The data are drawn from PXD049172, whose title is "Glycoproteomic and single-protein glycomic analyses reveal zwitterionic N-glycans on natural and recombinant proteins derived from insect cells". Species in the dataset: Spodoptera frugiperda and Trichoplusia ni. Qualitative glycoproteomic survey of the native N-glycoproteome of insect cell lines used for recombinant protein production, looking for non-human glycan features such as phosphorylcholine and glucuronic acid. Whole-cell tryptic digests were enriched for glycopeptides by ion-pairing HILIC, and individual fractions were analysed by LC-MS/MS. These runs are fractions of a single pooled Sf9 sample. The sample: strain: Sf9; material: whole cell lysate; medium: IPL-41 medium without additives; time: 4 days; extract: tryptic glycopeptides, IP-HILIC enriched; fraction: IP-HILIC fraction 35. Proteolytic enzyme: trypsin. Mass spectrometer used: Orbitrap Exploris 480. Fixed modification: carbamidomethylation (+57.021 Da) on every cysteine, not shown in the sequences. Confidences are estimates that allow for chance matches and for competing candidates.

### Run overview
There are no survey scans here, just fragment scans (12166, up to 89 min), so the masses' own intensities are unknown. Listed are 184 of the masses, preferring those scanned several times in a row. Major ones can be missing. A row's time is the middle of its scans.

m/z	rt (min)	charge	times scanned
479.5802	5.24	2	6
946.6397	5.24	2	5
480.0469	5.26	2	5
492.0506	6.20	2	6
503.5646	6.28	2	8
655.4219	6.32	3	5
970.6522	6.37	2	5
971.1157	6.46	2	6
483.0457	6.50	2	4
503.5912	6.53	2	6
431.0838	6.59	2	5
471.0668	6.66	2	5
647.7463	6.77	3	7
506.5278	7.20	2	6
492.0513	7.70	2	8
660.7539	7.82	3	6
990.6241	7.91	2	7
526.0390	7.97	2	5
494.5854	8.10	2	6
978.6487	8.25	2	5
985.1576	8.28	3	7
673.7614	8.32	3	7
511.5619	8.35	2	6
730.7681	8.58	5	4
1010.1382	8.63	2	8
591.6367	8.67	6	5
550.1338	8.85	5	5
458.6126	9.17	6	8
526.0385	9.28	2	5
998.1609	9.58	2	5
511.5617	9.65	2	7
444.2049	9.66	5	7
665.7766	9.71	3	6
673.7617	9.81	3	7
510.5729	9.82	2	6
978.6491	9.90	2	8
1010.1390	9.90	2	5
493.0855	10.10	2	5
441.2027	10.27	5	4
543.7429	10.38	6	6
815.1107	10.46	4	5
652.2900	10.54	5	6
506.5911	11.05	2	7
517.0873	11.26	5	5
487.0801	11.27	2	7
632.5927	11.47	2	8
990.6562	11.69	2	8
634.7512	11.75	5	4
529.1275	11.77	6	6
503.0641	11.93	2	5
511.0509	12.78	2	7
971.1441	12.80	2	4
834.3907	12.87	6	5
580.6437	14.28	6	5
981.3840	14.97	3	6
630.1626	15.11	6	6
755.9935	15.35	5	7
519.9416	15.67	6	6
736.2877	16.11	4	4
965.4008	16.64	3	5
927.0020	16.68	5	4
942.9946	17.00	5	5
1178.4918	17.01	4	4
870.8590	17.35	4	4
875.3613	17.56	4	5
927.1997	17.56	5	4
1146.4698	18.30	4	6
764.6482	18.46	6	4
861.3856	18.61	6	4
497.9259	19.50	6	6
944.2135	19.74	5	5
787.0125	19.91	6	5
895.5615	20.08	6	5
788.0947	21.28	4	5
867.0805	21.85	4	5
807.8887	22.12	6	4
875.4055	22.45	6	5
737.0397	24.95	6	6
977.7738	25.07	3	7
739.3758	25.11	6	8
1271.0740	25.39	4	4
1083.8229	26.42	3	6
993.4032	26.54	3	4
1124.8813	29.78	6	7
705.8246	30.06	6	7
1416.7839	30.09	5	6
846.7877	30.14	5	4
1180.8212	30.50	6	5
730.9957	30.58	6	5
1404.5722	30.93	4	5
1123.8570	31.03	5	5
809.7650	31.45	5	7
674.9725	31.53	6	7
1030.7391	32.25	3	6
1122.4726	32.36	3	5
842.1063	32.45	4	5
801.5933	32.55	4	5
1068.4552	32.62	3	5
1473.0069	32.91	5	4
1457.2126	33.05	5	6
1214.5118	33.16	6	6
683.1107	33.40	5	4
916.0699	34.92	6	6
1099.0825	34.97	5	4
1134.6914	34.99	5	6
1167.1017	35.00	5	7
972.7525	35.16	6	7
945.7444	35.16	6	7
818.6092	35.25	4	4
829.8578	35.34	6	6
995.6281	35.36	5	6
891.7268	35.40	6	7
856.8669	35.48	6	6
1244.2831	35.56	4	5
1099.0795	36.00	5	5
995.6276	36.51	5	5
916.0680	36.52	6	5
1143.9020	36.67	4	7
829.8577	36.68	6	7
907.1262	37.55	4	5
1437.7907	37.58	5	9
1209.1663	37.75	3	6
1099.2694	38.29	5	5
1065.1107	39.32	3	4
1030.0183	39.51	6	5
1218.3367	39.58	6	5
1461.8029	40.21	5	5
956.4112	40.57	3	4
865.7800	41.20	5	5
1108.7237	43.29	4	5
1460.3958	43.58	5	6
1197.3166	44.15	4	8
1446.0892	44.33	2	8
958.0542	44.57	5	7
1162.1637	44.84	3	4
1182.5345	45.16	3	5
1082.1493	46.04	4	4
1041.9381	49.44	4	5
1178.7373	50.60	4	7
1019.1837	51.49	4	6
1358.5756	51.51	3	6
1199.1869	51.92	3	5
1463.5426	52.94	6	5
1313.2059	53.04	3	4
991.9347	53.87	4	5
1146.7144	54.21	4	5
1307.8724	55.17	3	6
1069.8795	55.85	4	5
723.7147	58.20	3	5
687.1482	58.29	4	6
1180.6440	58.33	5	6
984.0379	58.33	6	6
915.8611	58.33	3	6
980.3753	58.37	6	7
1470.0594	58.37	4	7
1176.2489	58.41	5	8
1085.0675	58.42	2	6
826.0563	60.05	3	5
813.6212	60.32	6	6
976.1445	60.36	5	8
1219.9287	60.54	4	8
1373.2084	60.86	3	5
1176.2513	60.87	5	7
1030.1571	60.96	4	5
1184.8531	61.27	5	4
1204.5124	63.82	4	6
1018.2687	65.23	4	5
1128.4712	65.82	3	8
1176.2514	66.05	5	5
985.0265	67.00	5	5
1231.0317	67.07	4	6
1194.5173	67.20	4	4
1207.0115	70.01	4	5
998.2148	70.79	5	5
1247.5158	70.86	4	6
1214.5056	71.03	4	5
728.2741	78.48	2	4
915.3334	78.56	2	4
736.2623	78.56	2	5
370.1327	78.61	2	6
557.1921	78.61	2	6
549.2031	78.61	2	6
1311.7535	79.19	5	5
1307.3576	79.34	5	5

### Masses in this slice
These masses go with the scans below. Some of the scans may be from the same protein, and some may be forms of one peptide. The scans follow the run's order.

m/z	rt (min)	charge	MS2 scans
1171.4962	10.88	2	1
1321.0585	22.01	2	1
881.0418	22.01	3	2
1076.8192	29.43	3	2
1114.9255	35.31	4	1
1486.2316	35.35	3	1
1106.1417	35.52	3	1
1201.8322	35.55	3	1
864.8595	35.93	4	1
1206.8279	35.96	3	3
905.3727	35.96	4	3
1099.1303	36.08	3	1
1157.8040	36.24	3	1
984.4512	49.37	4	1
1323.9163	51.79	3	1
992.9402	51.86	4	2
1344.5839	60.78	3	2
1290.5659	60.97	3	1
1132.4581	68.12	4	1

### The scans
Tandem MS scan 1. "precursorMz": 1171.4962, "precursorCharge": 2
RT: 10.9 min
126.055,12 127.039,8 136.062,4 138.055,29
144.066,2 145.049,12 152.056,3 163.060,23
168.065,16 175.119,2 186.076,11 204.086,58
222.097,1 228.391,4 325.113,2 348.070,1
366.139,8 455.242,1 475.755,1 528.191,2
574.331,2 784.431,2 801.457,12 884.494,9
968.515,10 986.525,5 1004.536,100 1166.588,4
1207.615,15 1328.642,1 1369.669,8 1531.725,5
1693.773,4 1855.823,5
Sequence: N[+1540.5285]LTQVAR
Estimated probability: 0.90
Not ruled out: n/a
From: Laminin subunit alpha isoform X1 (LOC118263853, A0A9R0F4E5)
Labelled peaks: [(175.119, "y1"), (574.331, "y5"), (138.055, "HexNAc fragment oxonium"), (144.066, "HexNAc fragment oxonium"), (168.065, "HexNAc-2H2O oxonium"), (186.076, "HexNAc-H2O oxonium"), (204.086, "HexNAc oxonium"), (366.139, "HexHexNAc oxonium"), (528.191, "Hex2HexNAc oxonium"), (801.457, "Y0"), (1004.536, "Y1"), (1207.615, "Y2"), (1369.669, "Y3"), (1531.725, "Y4"), (1693.773, "Y5")]

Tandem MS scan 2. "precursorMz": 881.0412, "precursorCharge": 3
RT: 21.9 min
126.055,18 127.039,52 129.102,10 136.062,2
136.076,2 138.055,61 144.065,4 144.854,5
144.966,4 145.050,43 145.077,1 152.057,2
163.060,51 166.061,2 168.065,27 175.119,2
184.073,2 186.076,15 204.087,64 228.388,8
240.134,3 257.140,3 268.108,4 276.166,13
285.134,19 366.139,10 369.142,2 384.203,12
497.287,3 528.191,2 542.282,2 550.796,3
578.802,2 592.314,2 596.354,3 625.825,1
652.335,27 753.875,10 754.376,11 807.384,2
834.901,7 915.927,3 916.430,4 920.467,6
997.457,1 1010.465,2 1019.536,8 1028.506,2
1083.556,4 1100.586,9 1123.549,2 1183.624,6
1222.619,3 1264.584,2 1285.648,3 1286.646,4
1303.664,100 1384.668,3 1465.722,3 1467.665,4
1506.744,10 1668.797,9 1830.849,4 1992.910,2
Sequence: FHVLVN[+1540.5285]DTR
Estimated probability: 0.90
Not ruled out: n/a
From: Laminin subunit alpha isoform X1 (LOC118263853, A0A9R0F4E5)
Labelled peaks: [(175.119, "y1"), (276.166, "y2"), (285.134, "b2"), (384.203, "b3"), (497.287, "b4"), (596.354, "b5"), (257.140, "a2"), (138.055, "HexNAc fragment oxonium"), (144.065, "HexNAc fragment oxonium"), (168.065, "HexNAc-2H2O oxonium"), (186.076, "HexNAc-H2O oxonium"), (204.087, "HexNAc oxonium"), (366.139, "HexHexNAc oxonium"), (528.191, "Hex2HexNAc oxonium"), (550.796, "Y0++"), (652.335, "Y1++"), (753.875, "Y2++"), (834.901, "Y3++"), (915.927, "Y4++"), (1100.586, "Y0"), (1303.664, "Y1"), (1506.744, "Y2"), (1668.797, "Y3"), (1830.849, "Y4"), (1992.910, "Y5"), (754.376, "Y2++ isotope"), (916.430, "Y4++ isotope")]

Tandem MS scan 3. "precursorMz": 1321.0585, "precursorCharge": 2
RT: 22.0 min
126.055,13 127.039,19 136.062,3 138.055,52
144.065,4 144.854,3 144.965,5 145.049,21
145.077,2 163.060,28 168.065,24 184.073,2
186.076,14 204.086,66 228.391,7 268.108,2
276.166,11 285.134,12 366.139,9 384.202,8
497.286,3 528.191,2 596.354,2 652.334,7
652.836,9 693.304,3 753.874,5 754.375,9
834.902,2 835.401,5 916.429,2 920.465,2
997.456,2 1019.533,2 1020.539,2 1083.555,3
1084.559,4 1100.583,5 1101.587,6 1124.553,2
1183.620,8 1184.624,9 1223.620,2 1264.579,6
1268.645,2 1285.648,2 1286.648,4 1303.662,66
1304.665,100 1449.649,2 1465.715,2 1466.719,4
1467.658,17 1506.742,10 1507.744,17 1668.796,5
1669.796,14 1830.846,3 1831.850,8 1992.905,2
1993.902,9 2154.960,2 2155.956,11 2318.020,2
Sequence: FHVLVN[+1540.5285]DTR
Estimated probability: 0.90
Not ruled out: n/a
From: Laminin subunit alpha isoform X1 (LOC118263853, A0A9R0F4E5)
Labelled peaks: [(276.166, "y2"), (285.134, "b2"), (384.202, "b3"), (497.286, "b4"), (596.354, "b5"), (138.055, "HexNAc fragment oxonium"), (144.065, "HexNAc fragment oxonium"), (168.065, "HexNAc-2H2O oxonium"), (186.076, "HexNAc-H2O oxonium"), (204.086, "HexNAc oxonium"), (366.139, "HexHexNAc oxonium"), (528.191, "Hex2HexNAc oxonium"), (652.334, "Y1++"), (753.874, "Y2++"), (834.902, "Y3++"), (1100.583, "Y0"), (1303.662, "Y1"), (1506.742, "Y2"), (1668.796, "Y3"), (1830.846, "Y4"), (1992.905, "Y5"), (652.836, "Y1++ isotope"), (1101.587, "Y0 isotope"), (1304.665, "Y1 isotope"), (1507.744, "Y2 isotope")]

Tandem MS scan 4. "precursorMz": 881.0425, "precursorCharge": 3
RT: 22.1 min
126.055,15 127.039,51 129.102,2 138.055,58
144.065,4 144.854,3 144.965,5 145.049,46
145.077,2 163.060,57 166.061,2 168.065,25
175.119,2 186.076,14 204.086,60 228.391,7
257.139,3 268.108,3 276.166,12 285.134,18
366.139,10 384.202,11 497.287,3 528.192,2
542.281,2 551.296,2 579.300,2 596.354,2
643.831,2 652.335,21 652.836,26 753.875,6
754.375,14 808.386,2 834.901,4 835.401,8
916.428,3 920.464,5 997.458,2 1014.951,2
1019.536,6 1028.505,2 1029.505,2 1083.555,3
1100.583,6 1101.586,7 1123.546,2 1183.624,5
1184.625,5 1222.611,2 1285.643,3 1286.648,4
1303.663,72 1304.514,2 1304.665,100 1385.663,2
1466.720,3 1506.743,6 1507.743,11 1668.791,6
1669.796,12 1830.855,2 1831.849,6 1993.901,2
Sequence: FHVLVN[+1540.5285]DTR
Estimated probability: 0.90
Not ruled out: n/a
From: Laminin subunit alpha isoform X1 (LOC118263853, A0A9R0F4E5)
Labelled peaks: [(175.119, "y1"), (276.166, "y2"), (285.134, "b2"), (384.202, "b3"), (497.287, "b4"), (596.354, "b5"), (257.139, "a2"), (138.055, "HexNAc fragment oxonium"), (144.065, "HexNAc fragment oxonium"), (168.065, "HexNAc-2H2O oxonium"), (186.076, "HexNAc-H2O oxonium"), (204.086, "HexNAc oxonium"), (366.139, "HexHexNAc oxonium"), (528.192, "Hex2HexNAc oxonium"), (652.335, "Y1++"), (753.875, "Y2++"), (834.901, "Y3++"), (1100.583, "Y0"), (1303.663, "Y1"), (1506.743, "Y2"), (1668.791, "Y3"), (1830.855, "Y4"), (652.836, "Y1++ isotope"), (835.401, "Y3++ isotope"), (1101.586, "Y0 isotope"), (1304.665, "Y1 isotope"), (1507.743, "Y2 isotope")]

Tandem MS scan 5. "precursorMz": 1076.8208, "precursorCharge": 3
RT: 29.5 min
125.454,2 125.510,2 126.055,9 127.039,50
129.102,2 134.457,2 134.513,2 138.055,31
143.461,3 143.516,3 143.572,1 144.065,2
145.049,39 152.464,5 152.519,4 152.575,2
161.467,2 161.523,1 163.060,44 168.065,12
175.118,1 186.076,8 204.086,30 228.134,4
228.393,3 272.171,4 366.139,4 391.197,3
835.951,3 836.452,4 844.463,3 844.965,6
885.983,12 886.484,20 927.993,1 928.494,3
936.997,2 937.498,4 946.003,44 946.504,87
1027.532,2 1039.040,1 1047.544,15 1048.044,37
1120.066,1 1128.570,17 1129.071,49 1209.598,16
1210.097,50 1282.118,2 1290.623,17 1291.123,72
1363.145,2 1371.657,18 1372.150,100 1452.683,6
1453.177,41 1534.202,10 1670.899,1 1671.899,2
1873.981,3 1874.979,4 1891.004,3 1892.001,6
Sequence: LNYIAN[+1540.5285]QTQTLRPR
Estimated probability: 0.90
Not ruled out: n/a
From: Laminin subunit alpha isoform X1 (LOC118263853, A0A9R0F4E5)
Labelled peaks: [(175.118, "y1"), (272.171, "y2"), (228.134, "b2"), (391.197, "b3"), (138.055, "HexNAc fragment oxonium"), (144.065, "HexNAc fragment oxonium"), (168.065, "HexNAc-2H2O oxonium"), (186.076, "HexNAc-H2O oxonium"), (204.086, "HexNAc oxonium"), (366.139, "HexHexNAc oxonium"), (844.463, "Y0++"), (946.003, "Y1++"), (1047.544, "Y2++"), (1128.570, "Y3++"), (1209.598, "Y4++"), (1290.623, "Y5++"), (1891.004, "Y1"), (844.965, "Y0++ isotope"), (946.504, "Y1++ isotope"), (1892.001, "Y1 isotope")]

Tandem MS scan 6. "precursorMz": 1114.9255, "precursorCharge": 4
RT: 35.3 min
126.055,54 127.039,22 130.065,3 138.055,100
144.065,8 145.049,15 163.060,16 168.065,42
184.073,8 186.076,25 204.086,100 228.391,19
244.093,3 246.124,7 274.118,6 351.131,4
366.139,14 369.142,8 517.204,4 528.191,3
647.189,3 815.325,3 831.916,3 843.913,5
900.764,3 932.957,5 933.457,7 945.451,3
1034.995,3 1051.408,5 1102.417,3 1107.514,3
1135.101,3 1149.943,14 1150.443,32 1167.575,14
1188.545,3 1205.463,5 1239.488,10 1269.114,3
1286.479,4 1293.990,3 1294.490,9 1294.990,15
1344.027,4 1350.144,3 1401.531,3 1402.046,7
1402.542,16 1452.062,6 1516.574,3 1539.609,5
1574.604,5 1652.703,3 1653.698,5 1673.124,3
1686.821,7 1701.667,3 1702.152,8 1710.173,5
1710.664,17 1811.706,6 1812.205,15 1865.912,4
Sequence: no peptide assigned

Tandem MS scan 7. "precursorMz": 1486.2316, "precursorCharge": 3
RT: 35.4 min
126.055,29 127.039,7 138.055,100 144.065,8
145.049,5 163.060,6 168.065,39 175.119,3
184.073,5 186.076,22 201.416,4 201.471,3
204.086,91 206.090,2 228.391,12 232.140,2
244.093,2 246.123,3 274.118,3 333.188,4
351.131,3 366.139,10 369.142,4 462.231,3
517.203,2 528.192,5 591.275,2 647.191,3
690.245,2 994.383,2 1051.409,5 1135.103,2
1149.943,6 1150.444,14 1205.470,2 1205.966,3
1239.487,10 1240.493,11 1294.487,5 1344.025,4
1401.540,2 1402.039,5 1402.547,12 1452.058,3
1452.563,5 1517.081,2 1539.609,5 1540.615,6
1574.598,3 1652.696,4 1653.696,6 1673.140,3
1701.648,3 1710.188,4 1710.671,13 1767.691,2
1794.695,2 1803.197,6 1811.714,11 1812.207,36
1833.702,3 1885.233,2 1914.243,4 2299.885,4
Sequence: no reliable match

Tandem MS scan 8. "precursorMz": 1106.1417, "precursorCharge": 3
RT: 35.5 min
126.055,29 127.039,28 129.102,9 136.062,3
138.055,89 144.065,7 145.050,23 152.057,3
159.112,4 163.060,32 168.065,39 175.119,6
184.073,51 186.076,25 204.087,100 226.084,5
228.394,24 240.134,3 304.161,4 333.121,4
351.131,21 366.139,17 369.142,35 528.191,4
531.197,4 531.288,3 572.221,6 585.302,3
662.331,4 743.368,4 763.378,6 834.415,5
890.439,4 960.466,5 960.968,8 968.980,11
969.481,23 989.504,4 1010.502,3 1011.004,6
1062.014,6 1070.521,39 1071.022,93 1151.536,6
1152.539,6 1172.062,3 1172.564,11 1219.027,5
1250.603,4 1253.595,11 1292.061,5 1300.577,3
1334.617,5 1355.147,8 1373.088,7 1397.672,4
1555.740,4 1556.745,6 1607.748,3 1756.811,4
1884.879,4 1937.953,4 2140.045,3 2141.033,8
Sequence: KQQAESAFVN[+1378.4757]ATMQVER with an M+1 precursor
Estimated probability: 0.90
Not ruled out: n/a
From: Laminin subunit alpha isoform X1 (LOC118263853, A0A9R0F4E5)
Labelled peaks: [(175.119, "y1"), (304.161, "y2"), (531.288, "y4"), (662.331, "y5"), (763.378, "y6"), (834.415, "y7"), (585.302, "b5"), (743.368, "b7"), (890.439, "b8"), (989.504, "b9"), (240.134, "b2-NH3"), (138.055, "HexNAc fragment oxonium"), (144.065, "HexNAc fragment oxonium"), (168.065, "HexNAc-2H2O oxonium"), (186.076, "HexNAc-H2O oxonium"), (204.087, "HexNAc oxonium"), (366.139, "HexHexNAc oxonium"), (528.191, "Hex2HexNAc oxonium"), (968.980, "Y0++"), (1070.521, "Y1++"), (1172.062, "Y2++"), (2140.045, "Y1"), (969.481, "Y0++ isotope"), (1071.022, "Y1++ isotope"), (1172.564, "Y2++ isotope"), (2141.033, "Y1 isotope")]

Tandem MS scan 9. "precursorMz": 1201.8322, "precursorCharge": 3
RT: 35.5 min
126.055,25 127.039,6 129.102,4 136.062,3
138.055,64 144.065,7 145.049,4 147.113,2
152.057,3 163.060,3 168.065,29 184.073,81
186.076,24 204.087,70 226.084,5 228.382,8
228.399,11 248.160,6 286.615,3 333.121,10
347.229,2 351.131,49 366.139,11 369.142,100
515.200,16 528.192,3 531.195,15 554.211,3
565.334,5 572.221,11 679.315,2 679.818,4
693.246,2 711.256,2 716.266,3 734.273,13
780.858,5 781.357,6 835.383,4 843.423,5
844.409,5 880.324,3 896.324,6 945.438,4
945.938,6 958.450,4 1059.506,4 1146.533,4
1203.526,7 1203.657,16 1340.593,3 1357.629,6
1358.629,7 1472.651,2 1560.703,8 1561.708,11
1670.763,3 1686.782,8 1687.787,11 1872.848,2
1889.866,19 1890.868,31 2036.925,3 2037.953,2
Sequence: LTDPNSTDYDFAVTK, glycosylated (about 1915 Da of glycan, composition uncertain), taking the precursor as the M+2 isotope peak
Estimated probability: 0.90
Not ruled out: n/a
From: Facilitated trehalose transporter Tret1 isoform X1 (LOC118272416, A0A9R0D8W4)
Labelled peaks: [(147.113, "y1"), (248.160, "y2"), (347.229, "y3"), (565.334, "y5"), (843.423, "y7"), (958.450, "y8"), (1059.506, "y9"), (1146.533, "y10"), (1357.629, "y12"), (679.315, "y12++"), (1472.651, "y13"), (129.102, "y1-H2O"), (1340.593, "y12-NH3"), (138.055, "HexNAc fragment oxonium"), (144.065, "HexNAc fragment oxonium"), (168.065, "HexNAc-2H2O oxonium"), (186.076, "HexNAc-H2O oxonium"), (204.087, "HexNAc oxonium"), (366.139, "HexHexNAc oxonium"), (528.192, "Hex2HexNAc oxonium"), (945.438, "Y1++"), (1686.782, "Y0"), (1889.866, "Y1"), (945.938, "Y1++ isotope"), (1358.629, "y12 isotope"), (1687.787, "Y0 isotope"), (1890.868, "Y1 isotope")]

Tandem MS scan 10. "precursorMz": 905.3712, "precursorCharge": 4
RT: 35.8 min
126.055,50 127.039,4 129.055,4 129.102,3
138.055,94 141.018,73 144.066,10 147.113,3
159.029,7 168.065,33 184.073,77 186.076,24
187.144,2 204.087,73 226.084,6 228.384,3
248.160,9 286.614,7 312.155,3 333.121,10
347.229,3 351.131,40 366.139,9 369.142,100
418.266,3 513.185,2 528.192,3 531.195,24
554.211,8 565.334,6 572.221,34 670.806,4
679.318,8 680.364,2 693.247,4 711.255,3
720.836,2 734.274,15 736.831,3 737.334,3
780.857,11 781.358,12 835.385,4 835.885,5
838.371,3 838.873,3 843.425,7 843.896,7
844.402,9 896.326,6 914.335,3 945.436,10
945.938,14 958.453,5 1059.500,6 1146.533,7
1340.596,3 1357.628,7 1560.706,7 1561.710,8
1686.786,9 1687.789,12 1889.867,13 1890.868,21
Sequence: LTDPN[+1930.6923]STDYDFAVTK with an M+1 precursor
Estimated probability: 0.90
Not ruled out: n/a
From: Facilitated trehalose transporter Tret1 isoform X1 (LOC118272416, A0A9R0D8W4)
Labelled peaks: [(147.113, "y1"), (248.160, "y2"), (347.229, "y3"), (418.266, "y4"), (565.334, "y5"), (680.364, "y6"), (843.425, "y7"), (958.453, "y8"), (1059.500, "y9"), (1146.533, "y10"), (1357.628, "y12"), (679.318, "y12++"), (736.831, "y13++"), (129.102, "y1-H2O"), (1340.596, "y12-NH3"), (670.806, "y12-NH3++"), (312.155, "b3-H2O"), (187.144, "a2"), (138.055, "HexNAc fragment oxonium"), (144.066, "HexNAc fragment oxonium"), (168.065, "HexNAc-2H2O oxonium"), (186.076, "HexNAc-H2O oxonium"), (204.087, "HexNAc oxonium"), (366.139, "HexHexNAc oxonium"), (528.192, "Hex2HexNAc oxonium"), (843.896, "Y0++"), (945.436, "Y1++"), (1686.786, "Y0"), (1889.867, "Y1"), (737.334, "y13++ isotope"), (844.402, "Y0++ isotope"), (945.938, "Y1++ isotope"), (1687.789, "Y0 isotope"), (1890.868, "Y1 isotope")]

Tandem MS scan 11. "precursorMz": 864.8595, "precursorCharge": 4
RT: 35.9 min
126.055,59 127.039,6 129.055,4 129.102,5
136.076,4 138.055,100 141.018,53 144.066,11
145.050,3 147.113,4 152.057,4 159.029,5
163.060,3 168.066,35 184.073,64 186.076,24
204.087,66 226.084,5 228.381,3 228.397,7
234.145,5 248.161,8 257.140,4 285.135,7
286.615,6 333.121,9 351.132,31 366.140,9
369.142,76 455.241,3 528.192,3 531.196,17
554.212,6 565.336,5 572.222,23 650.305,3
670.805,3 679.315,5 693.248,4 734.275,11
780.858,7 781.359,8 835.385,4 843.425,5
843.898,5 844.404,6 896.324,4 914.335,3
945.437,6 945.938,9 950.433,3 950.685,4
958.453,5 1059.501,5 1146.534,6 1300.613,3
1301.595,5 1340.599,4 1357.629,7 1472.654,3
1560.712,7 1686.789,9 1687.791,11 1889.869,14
Sequence: LTDPN[+1768.6395]STDYDFAVTK with an M+1 precursor
Estimated probability: 0.90
Not ruled out: n/a
From: Facilitated trehalose transporter Tret1 isoform X1 (LOC118272416, A0A9R0D8W4)
Labelled peaks: [(147.113, "y1"), (248.161, "y2"), (565.336, "y5"), (843.425, "y7"), (958.453, "y8"), (1059.501, "y9"), (1146.534, "y10"), (1357.629, "y12"), (679.315, "y12++"), (1472.654, "y13"), (129.102, "y1-H2O"), (1340.599, "y12-NH3"), (670.805, "y12-NH3++"), (138.055, "HexNAc fragment oxonium"), (144.066, "HexNAc fragment oxonium"), (168.066, "HexNAc-2H2O oxonium"), (186.076, "HexNAc-H2O oxonium"), (204.087, "HexNAc oxonium"), (366.140, "HexHexNAc oxonium"), (528.192, "Hex2HexNAc oxonium"), (843.898, "Y0++"), (945.437, "Y1++"), (1686.789, "Y0"), (1889.869, "Y1"), (136.076, "Y immonium"), (844.404, "Y0++ isotope"), (945.938, "Y1++ isotope"), (1687.791, "Y0 isotope")]

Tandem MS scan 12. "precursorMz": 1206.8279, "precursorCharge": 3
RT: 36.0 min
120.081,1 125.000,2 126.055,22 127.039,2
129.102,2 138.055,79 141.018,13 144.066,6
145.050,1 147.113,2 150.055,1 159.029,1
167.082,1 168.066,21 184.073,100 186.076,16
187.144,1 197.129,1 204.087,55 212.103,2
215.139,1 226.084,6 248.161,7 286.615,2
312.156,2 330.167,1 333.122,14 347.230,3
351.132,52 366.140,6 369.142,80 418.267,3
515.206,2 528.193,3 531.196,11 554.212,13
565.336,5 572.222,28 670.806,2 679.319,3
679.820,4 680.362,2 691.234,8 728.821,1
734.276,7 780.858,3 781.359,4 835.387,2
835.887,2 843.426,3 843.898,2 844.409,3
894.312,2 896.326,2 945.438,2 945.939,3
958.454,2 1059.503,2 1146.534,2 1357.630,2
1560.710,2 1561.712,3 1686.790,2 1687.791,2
Sequence: LTDPNSTDYDFAVTK carrying about 1931 Da of N-glycan of unsettled composition, taking the precursor as the M+1 isotope peak
Estimated probability: 0.90
Not ruled out: n/a
From: Facilitated trehalose transporter Tret1 isoform X1 (LOC118272416, A0A9R0D8W4)
Labelled peaks: [(147.113, "y1"), (248.161, "y2"), (347.230, "y3"), (418.267, "y4"), (565.336, "y5"), (680.362, "y6"), (843.426, "y7"), (958.454, "y8"), (1059.503, "y9"), (1146.534, "y10"), (1357.630, "y12"), (679.319, "y12++"), (215.139, "b2"), (330.167, "b3"), (129.102, "y1-H2O"), (670.806, "y12-NH3++"), (197.129, "b2-H2O"), (312.156, "b3-H2O"), (187.144, "a2"), (138.055, "HexNAc fragment oxonium"), (144.066, "HexNAc fragment oxonium"), (168.066, "HexNAc-2H2O oxonium"), (186.076, "HexNAc-H2O oxonium"), (204.087, "HexNAc oxonium"), (366.140, "HexHexNAc oxonium"), (528.193, "Hex2HexNAc oxonium"), (843.898, "Y0++"), (945.438, "Y1++"), (1686.790, "Y0"), (120.081, "F immonium"), (679.820, "y12++ isotope"), (945.939, "Y1++ isotope"), (1687.791, "Y0 isotope")]

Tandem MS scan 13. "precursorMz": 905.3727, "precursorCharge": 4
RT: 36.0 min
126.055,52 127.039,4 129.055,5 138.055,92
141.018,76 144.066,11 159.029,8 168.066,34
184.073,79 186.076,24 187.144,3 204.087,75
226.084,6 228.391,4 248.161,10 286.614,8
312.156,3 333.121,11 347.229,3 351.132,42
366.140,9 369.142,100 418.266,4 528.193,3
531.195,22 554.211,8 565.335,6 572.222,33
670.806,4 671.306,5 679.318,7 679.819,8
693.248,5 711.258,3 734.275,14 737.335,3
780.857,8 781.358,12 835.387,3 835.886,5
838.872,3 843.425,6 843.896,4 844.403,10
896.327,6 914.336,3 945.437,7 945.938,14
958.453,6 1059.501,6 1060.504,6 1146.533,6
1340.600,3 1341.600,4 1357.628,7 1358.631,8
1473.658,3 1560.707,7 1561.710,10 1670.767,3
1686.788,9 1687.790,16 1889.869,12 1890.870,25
Sequence: LTDPN[+1930.6923]STDYDFAVTK with an M+1 precursor
Estimated probability: 0.90
Not ruled out: n/a
From: Facilitated trehalose transporter Tret1 isoform X1 (LOC118272416, A0A9R0D8W4)
Labelled peaks: [(248.161, "y2"), (347.229, "y3"), (418.266, "y4"), (565.335, "y5"), (843.425, "y7"), (958.453, "y8"), (1059.501, "y9"), (1146.533, "y10"), (1357.628, "y12"), (679.318, "y12++"), (1340.600, "y12-NH3"), (670.806, "y12-NH3++"), (312.156, "b3-H2O"), (187.144, "a2"), (138.055, "HexNAc fragment oxonium"), (144.066, "HexNAc fragment oxonium"), (168.066, "HexNAc-2H2O oxonium"), (186.076, "HexNAc-H2O oxonium"), (204.087, "HexNAc oxonium"), (366.140, "HexHexNAc oxonium"), (528.193, "Hex2HexNAc oxonium"), (843.896, "Y0++"), (945.437, "Y1++"), (1686.788, "Y0"), (1889.869, "Y1"), (671.306, "y12-NH3++ isotope"), (679.819, "y12++ isotope"), (844.403, "Y0++ isotope"), (945.938, "Y1++ isotope"), (1060.504, "y9 isotope"), (1341.600, "y12-NH3 isotope"), (1358.631, "y12 isotope"), (1687.790, "Y0 isotope"), (1890.870, "Y1 isotope")]

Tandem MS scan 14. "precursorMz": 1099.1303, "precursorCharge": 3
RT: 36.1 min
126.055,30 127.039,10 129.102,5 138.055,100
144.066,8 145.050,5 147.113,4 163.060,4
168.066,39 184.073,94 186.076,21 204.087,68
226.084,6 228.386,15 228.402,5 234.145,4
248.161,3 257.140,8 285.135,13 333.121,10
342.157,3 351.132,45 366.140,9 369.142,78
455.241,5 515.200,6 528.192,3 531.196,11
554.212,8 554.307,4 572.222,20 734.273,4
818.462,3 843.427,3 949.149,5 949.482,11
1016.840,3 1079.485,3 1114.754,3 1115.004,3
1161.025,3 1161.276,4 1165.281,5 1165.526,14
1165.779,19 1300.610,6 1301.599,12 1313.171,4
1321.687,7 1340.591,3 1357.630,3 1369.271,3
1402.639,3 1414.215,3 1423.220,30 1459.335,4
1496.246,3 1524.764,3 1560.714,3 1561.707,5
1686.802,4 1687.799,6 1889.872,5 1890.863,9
Sequence: LTDPNSTDYDFAVTK carrying about 1607 Da of N-glycan of unsettled composition, taking the precursor as the M+2 isotope peak
Estimated probability: 0.90
Not ruled out: n/a
From: Facilitated trehalose transporter Tret1 isoform X1 (LOC118272416, A0A9R0D8W4)
Labelled peaks: [(147.113, "y1"), (248.161, "y2"), (843.427, "y7"), (1357.630, "y12"), (129.102, "y1-H2O"), (1340.591, "y12-NH3"), (138.055, "HexNAc fragment oxonium"), (144.066, "HexNAc fragment oxonium"), (168.066, "HexNAc-2H2O oxonium"), (186.076, "HexNAc-H2O oxonium"), (204.087, "HexNAc oxonium"), (366.140, "HexHexNAc oxonium"), (528.192, "Hex2HexNAc oxonium"), (1686.802, "Y0"), (1889.872, "Y1"), (1687.799, "Y0 isotope"), (1890.863, "Y1 isotope")]

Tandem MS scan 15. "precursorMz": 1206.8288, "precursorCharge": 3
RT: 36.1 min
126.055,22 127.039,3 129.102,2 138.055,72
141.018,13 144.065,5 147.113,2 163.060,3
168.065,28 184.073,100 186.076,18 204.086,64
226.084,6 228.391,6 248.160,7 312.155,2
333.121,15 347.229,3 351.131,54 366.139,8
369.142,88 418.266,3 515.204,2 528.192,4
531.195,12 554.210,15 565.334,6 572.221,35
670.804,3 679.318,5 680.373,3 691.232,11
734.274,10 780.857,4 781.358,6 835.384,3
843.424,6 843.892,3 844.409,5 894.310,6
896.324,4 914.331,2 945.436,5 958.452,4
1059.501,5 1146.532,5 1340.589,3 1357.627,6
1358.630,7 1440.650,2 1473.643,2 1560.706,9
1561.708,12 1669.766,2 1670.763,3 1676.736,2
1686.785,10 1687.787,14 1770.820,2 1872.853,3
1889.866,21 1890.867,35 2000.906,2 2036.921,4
Sequence: LTDPN[+1930.6923]STDYDFAVTK with an M+1 precursor
Estimated probability: 0.90
Not ruled out: n/a
From: Facilitated trehalose transporter Tret1 isoform X1 (LOC118272416, A0A9R0D8W4)
Labelled peaks: [(147.113, "y1"), (248.160, "y2"), (347.229, "y3"), (418.266, "y4"), (565.334, "y5"), (843.424, "y7"), (958.452, "y8"), (1059.501, "y9"), (1146.532, "y10"), (1357.627, "y12"), (679.318, "y12++"), (129.102, "y1-H2O"), (670.804, "y12-NH3++"), (312.155, "b3-H2O"), (138.055, "HexNAc fragment oxonium"), (144.065, "HexNAc fragment oxonium"), (168.065, "HexNAc-2H2O oxonium"), (186.076, "HexNAc-H2O oxonium"), (204.086, "HexNAc oxonium"), (366.139, "HexHexNAc oxonium"), (528.192, "Hex2HexNAc oxonium"), (843.892, "Y0++"), (945.436, "Y1++"), (1686.785, "Y0"), (1889.866, "Y1"), (1358.630, "y12 isotope"), (1687.787, "Y0 isotope"), (1890.867, "Y1 isotope")]

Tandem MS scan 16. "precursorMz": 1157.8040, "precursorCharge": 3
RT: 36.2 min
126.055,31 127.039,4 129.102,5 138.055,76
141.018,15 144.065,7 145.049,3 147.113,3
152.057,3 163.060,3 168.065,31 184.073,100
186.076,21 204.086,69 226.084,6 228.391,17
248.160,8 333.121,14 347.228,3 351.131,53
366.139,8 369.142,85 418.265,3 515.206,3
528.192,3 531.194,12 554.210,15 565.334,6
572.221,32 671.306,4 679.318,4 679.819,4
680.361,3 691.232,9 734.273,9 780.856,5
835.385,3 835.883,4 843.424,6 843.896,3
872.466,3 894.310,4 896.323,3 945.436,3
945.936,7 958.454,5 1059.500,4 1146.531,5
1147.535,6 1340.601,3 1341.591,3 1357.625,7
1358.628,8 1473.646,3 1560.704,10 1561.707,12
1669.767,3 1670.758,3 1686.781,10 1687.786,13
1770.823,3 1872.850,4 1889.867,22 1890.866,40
Sequence: LTDPN[+1784.6344]STDYDFAVTK
Estimated probability: 0.90
Not ruled out: n/a
From: Facilitated trehalose transporter Tret1 isoform X1 (LOC118272416, A0A9R0D8W4)
Labelled peaks: [(147.113, "y1"), (248.160, "y2"), (347.228, "y3"), (418.265, "y4"), (565.334, "y5"), (680.361, "y6"), (843.424, "y7"), (958.454, "y8"), (1059.500, "y9"), (1146.531, "y10"), (1357.625, "y12"), (679.318, "y12++"), (129.102, "y1-H2O"), (1340.601, "y12-NH3"), (138.055, "HexNAc fragment oxonium"), (144.065, "HexNAc fragment oxonium"), (168.065, "HexNAc-2H2O oxonium"), (186.076, "HexNAc-H2O oxonium"), (204.086, "HexNAc oxonium"), (366.139, "HexHexNAc oxonium"), (528.192, "Hex2HexNAc oxonium"), (843.896, "Y0++"), (945.436, "Y1++"), (1686.781, "Y0"), (1889.867, "Y1"), (515.206, "int PNSTD"), (679.819, "y12++ isotope"), (1147.535, "y10 isotope"), (1358.628, "y12 isotope"), (1687.786, "Y0 isotope"), (1890.866, "Y1 isotope")]

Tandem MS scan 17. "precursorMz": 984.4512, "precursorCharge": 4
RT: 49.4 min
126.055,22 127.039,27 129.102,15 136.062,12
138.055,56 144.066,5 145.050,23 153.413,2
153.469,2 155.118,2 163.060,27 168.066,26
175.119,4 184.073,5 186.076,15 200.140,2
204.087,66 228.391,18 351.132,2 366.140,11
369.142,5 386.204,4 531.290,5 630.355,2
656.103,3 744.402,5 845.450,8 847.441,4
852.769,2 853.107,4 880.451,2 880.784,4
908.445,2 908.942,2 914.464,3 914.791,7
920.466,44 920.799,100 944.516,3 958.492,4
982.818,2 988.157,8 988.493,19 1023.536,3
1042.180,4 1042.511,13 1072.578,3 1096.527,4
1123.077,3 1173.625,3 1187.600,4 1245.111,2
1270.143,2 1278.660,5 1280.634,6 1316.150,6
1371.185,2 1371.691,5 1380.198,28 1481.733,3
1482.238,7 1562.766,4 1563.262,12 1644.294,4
Sequence: KAADEAEEGVRN[+1378.4757]ITQVTNVLNER
Estimated probability: 0.90
Not ruled out: n/a
From: Laminin subunit alpha isoform X1 (LOC118263853, A0A9R0F4E5)
Labelled peaks: [(175.119, "y1"), (531.290, "y4"), (630.355, "y5"), (744.402, "y6"), (845.450, "y7"), (944.516, "y8"), (1072.578, "y9"), (1173.625, "y10"), (200.140, "b2"), (386.204, "b4"), (138.055, "HexNAc fragment oxonium"), (144.066, "HexNAc fragment oxonium"), (168.066, "HexNAc-2H2O oxonium"), (186.076, "HexNAc-H2O oxonium"), (204.087, "HexNAc oxonium"), (366.140, "HexHexNAc oxonium"), (852.769, "Y0+++"), (920.466, "Y1+++"), (988.157, "Y2+++"), (1042.180, "Y3+++"), (1278.660, "Y0++"), (1380.198, "Y1++"), (1481.733, "Y2++"), (1562.766, "Y3++"), (853.107, "Y0+++ isotope"), (920.799, "Y1+++ isotope"), (988.493, "Y2+++ isotope"), (1042.511, "Y3+++ isotope"), (1482.238, "Y2++ isotope"), (1563.262, "Y3++ isotope")]

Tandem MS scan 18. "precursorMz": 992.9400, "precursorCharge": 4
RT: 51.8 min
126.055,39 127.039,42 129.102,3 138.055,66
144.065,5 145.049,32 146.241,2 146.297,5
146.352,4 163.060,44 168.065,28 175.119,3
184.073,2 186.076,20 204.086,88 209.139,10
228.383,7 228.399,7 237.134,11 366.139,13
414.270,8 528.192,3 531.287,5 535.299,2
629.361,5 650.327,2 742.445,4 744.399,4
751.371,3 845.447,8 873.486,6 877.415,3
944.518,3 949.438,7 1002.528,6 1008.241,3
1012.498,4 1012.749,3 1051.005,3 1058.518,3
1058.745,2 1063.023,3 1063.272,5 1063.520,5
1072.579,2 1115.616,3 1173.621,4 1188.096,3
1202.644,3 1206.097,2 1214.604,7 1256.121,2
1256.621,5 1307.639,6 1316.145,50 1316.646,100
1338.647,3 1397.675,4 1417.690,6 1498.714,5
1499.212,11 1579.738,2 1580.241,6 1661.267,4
Sequence: AADEAEEGVRN[+1540.5285]ITQVTNVLNER
Estimated probability: 0.90
Not ruled out: n/a
From: Laminin subunit alpha isoform X1 (LOC118263853, A0A9R0F4E5)
Labelled peaks: [(175.119, "y1"), (531.287, "y4"), (744.399, "y6"), (845.447, "y7"), (944.518, "y8"), (1072.579, "y9"), (1173.621, "y10"), (1063.023, "b20++"), (138.055, "HexNAc fragment oxonium"), (144.065, "HexNAc fragment oxonium"), (168.065, "HexNAc-2H2O oxonium"), (186.076, "HexNAc-H2O oxonium"), (204.086, "HexNAc oxonium"), (366.139, "HexHexNAc oxonium"), (528.192, "Hex2HexNAc oxonium"), (1214.604, "Y0++"), (1316.145, "Y1++"), (1417.690, "Y2++"), (1498.714, "Y3++"), (1579.738, "Y4++"), (1063.520, "b20++ isotope"), (1316.646, "Y1++ isotope"), (1499.212, "Y3++ isotope"), (1580.241, "Y4++ isotope")]

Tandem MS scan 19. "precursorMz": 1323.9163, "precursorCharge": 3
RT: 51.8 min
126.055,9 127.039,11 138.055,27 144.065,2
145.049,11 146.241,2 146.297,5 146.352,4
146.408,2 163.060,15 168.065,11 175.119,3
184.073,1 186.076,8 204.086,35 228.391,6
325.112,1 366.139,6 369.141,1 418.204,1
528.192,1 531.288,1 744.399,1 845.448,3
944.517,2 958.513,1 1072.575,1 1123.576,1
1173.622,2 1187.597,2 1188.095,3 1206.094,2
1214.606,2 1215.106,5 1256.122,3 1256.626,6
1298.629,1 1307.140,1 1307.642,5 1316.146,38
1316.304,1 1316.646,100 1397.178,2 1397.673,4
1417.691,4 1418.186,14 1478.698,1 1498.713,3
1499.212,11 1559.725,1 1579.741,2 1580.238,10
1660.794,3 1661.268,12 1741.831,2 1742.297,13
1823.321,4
Sequence: AADEAEEGVRN[+1540.5285]ITQVTNVLNER with an M+1 precursor
Estimated probability: 0.90
Not ruled out: n/a
From: Laminin subunit alpha isoform X1 (LOC118263853, A0A9R0F4E5)
Labelled peaks: [(175.119, "y1"), (418.204, "y3"), (531.288, "y4"), (744.399, "y6"), (845.448, "y7"), (944.517, "y8"), (1072.575, "y9"), (1173.622, "y10"), (369.141, "b4-H2O"), (138.055, "HexNAc fragment oxonium"), (144.065, "HexNAc fragment oxonium"), (168.065, "HexNAc-2H2O oxonium"), (186.076, "HexNAc-H2O oxonium"), (204.086, "HexNAc oxonium"), (366.139, "HexHexNAc oxonium"), (528.192, "Hex2HexNAc oxonium"), (1214.606, "Y0++"), (1316.146, "Y1++"), (1417.691, "Y2++"), (1498.713, "Y3++"), (1579.741, "Y4++"), (1215.106, "Y0++ isotope"), (1316.646, "Y1++ isotope"), (1418.186, "Y2++ isotope"), (1499.212, "Y3++ isotope"), (1580.238, "Y4++ isotope")]

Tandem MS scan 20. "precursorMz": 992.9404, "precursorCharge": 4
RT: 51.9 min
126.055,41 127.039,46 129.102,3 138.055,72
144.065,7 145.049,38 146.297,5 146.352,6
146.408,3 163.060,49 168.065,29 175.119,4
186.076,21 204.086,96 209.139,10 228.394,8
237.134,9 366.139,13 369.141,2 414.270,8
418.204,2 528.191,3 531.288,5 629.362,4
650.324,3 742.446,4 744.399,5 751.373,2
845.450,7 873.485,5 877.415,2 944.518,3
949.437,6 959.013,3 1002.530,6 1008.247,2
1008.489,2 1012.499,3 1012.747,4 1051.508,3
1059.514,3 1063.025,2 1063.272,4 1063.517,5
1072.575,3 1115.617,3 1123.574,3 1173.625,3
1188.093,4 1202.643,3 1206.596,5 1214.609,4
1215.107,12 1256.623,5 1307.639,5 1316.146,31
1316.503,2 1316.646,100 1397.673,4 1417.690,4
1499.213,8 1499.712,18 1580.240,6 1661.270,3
Sequence: AADEAEEGVRN[+1540.5285]ITQVTNVLNER
Estimated probability: 0.90
Not ruled out: n/a
From: Laminin subunit alpha isoform X1 (LOC118263853, A0A9R0F4E5)
Labelled peaks: [(175.119, "y1"), (418.204, "y3"), (531.288, "y4"), (744.399, "y6"), (845.450, "y7"), (944.518, "y8"), (1072.575, "y9"), (1173.625, "y10"), (1063.025, "b20++"), (369.141, "b4-H2O"), (138.055, "HexNAc fragment oxonium"), (144.065, "HexNAc fragment oxonium"), (168.065, "HexNAc-2H2O oxonium"), (186.076, "HexNAc-H2O oxonium"), (204.086, "HexNAc oxonium"), (366.139, "HexHexNAc oxonium"), (528.191, "Hex2HexNAc oxonium"), (1214.609, "Y0++"), (1316.146, "Y1++"), (1417.690, "Y2++"), (1215.107, "Y0++ isotope")]

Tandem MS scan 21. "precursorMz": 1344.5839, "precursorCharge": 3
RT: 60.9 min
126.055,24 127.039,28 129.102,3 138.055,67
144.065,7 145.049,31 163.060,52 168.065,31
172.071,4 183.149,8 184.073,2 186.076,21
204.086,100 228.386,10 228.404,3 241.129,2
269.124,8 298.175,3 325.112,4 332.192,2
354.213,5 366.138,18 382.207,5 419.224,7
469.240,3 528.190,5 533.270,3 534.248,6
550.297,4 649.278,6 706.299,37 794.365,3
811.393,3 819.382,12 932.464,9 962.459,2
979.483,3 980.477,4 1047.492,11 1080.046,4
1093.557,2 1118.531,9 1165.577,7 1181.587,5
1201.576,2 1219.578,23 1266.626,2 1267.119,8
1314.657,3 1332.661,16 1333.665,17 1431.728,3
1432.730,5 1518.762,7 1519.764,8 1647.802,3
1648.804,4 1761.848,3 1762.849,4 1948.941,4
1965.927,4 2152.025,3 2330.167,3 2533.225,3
Sequence: unknown

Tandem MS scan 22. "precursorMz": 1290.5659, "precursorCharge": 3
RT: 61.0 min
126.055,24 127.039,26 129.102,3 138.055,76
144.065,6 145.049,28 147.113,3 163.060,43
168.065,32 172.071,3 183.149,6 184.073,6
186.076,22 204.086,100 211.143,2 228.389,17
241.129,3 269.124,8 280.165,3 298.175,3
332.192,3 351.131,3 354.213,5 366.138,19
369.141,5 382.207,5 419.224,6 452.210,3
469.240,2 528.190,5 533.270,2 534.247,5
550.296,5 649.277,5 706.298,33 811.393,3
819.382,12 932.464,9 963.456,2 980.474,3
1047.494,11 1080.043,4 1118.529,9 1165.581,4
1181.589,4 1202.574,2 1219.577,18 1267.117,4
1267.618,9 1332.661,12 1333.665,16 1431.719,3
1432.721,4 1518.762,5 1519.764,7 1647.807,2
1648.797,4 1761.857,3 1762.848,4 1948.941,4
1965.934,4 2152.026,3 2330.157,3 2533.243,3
Sequence: none found

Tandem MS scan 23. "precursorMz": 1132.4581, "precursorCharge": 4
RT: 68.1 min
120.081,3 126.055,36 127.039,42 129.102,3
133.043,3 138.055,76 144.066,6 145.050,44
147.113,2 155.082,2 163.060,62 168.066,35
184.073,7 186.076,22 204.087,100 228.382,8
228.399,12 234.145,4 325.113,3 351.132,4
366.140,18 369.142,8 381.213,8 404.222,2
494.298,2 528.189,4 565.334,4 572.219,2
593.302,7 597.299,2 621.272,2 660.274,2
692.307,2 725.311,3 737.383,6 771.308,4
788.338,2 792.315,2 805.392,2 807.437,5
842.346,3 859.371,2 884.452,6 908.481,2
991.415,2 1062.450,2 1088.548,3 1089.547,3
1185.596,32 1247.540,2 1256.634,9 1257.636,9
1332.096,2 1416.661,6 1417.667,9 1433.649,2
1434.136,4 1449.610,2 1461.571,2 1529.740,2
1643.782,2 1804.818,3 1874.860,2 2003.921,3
Sequence: no reliable match

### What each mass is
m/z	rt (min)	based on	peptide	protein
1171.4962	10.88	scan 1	N[+1540.5285]LTQVAR	Laminin subunit alpha isoform X1 (A0A9R0F4E5)
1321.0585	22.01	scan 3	FHVLVN[+1540.5285]DTR	Laminin subunit alpha isoform X1 (A0A9R0F4E5)
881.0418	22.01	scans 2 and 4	FHVLVN[+1540.5285]DTR	Laminin subunit alpha isoform X1 (A0A9R0F4E5)
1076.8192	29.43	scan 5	LNYIAN[+1540.5285]QTQTLRPR	Laminin subunit alpha isoform X1 (A0A9R0F4E5)
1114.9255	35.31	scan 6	unlabelled	-
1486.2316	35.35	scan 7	unlabelled	-
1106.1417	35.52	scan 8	KQQAESAFVN[+1378.4757]ATMQVER with an M+1 precursor	Laminin subunit alpha isoform X1 (A0A9R0F4E5)
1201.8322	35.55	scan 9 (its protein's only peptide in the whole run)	LTDPNSTDYDFAVTK, glycosylated (about 1915 Da of glycan, composition uncertain), taking the precursor as the M+2 isotope peak	Facilitated trehalose transporter Tret1 isoform X1 (A0A9R0D8W4) (rests on one peptide)
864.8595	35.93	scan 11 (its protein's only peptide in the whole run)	LTDPN[+1768.6395]STDYDFAVTK with an M+1 precursor	Facilitated trehalose transporter Tret1 isoform X1 (A0A9R0D8W4) (rests on one peptide)
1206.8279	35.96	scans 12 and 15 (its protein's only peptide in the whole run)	LTDPNSTDYDFAVTK plus an N-glycan near 1931 Da; its composition is open, taking the precursor as the M+1 isotope peak	Facilitated trehalose transporter Tret1 isoform X1 (A0A9R0D8W4) (rests on one peptide)
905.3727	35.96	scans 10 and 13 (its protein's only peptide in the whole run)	LTDPN[+1930.6923]STDYDFAVTK with an M+1 precursor	Facilitated trehalose transporter Tret1 isoform X1 (A0A9R0D8W4) (rests on one peptide)
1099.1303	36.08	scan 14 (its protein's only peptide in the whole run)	LTDPNSTDYDFAVTK carrying about 1607 Da of N-glycan of unsettled composition, taking the precursor as the M+2 isotope peak	Facilitated trehalose transporter Tret1 isoform X1 (A0A9R0D8W4) (rests on one peptide)
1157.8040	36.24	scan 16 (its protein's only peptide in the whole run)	LTDPN[+1784.6344]STDYDFAVTK	Facilitated trehalose transporter Tret1 isoform X1 (A0A9R0D8W4) (rests on one peptide)
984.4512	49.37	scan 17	KAADEAEEGVRN[+1378.4757]ITQVTNVLNER	Laminin subunit alpha isoform X1 (A0A9R0F4E5)
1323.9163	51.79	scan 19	AADEAEEGVRN[+1540.5285]ITQVTNVLNER with an M+1 precursor	Laminin subunit alpha isoform X1 (A0A9R0F4E5)
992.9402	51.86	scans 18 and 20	AADEAEEGVRN[+1540.5285]ITQVTNVLNER	Laminin subunit alpha isoform X1 (A0A9R0F4E5)
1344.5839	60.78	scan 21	unlabelled	-
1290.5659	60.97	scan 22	unlabelled	-
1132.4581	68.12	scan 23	unlabelled	-

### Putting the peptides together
- Scans 1, 2, 3, 4, 5, 8, 17, 18, 19 and 20: 6 peptides of Laminin subunit alpha isoform X1 (LOC118263853, A0A9R0F4E5). These scans cover residues 2139-2152, 2262-2278, 2293-2301, 2408-2414 and 2462-2484 of its 3680 residues.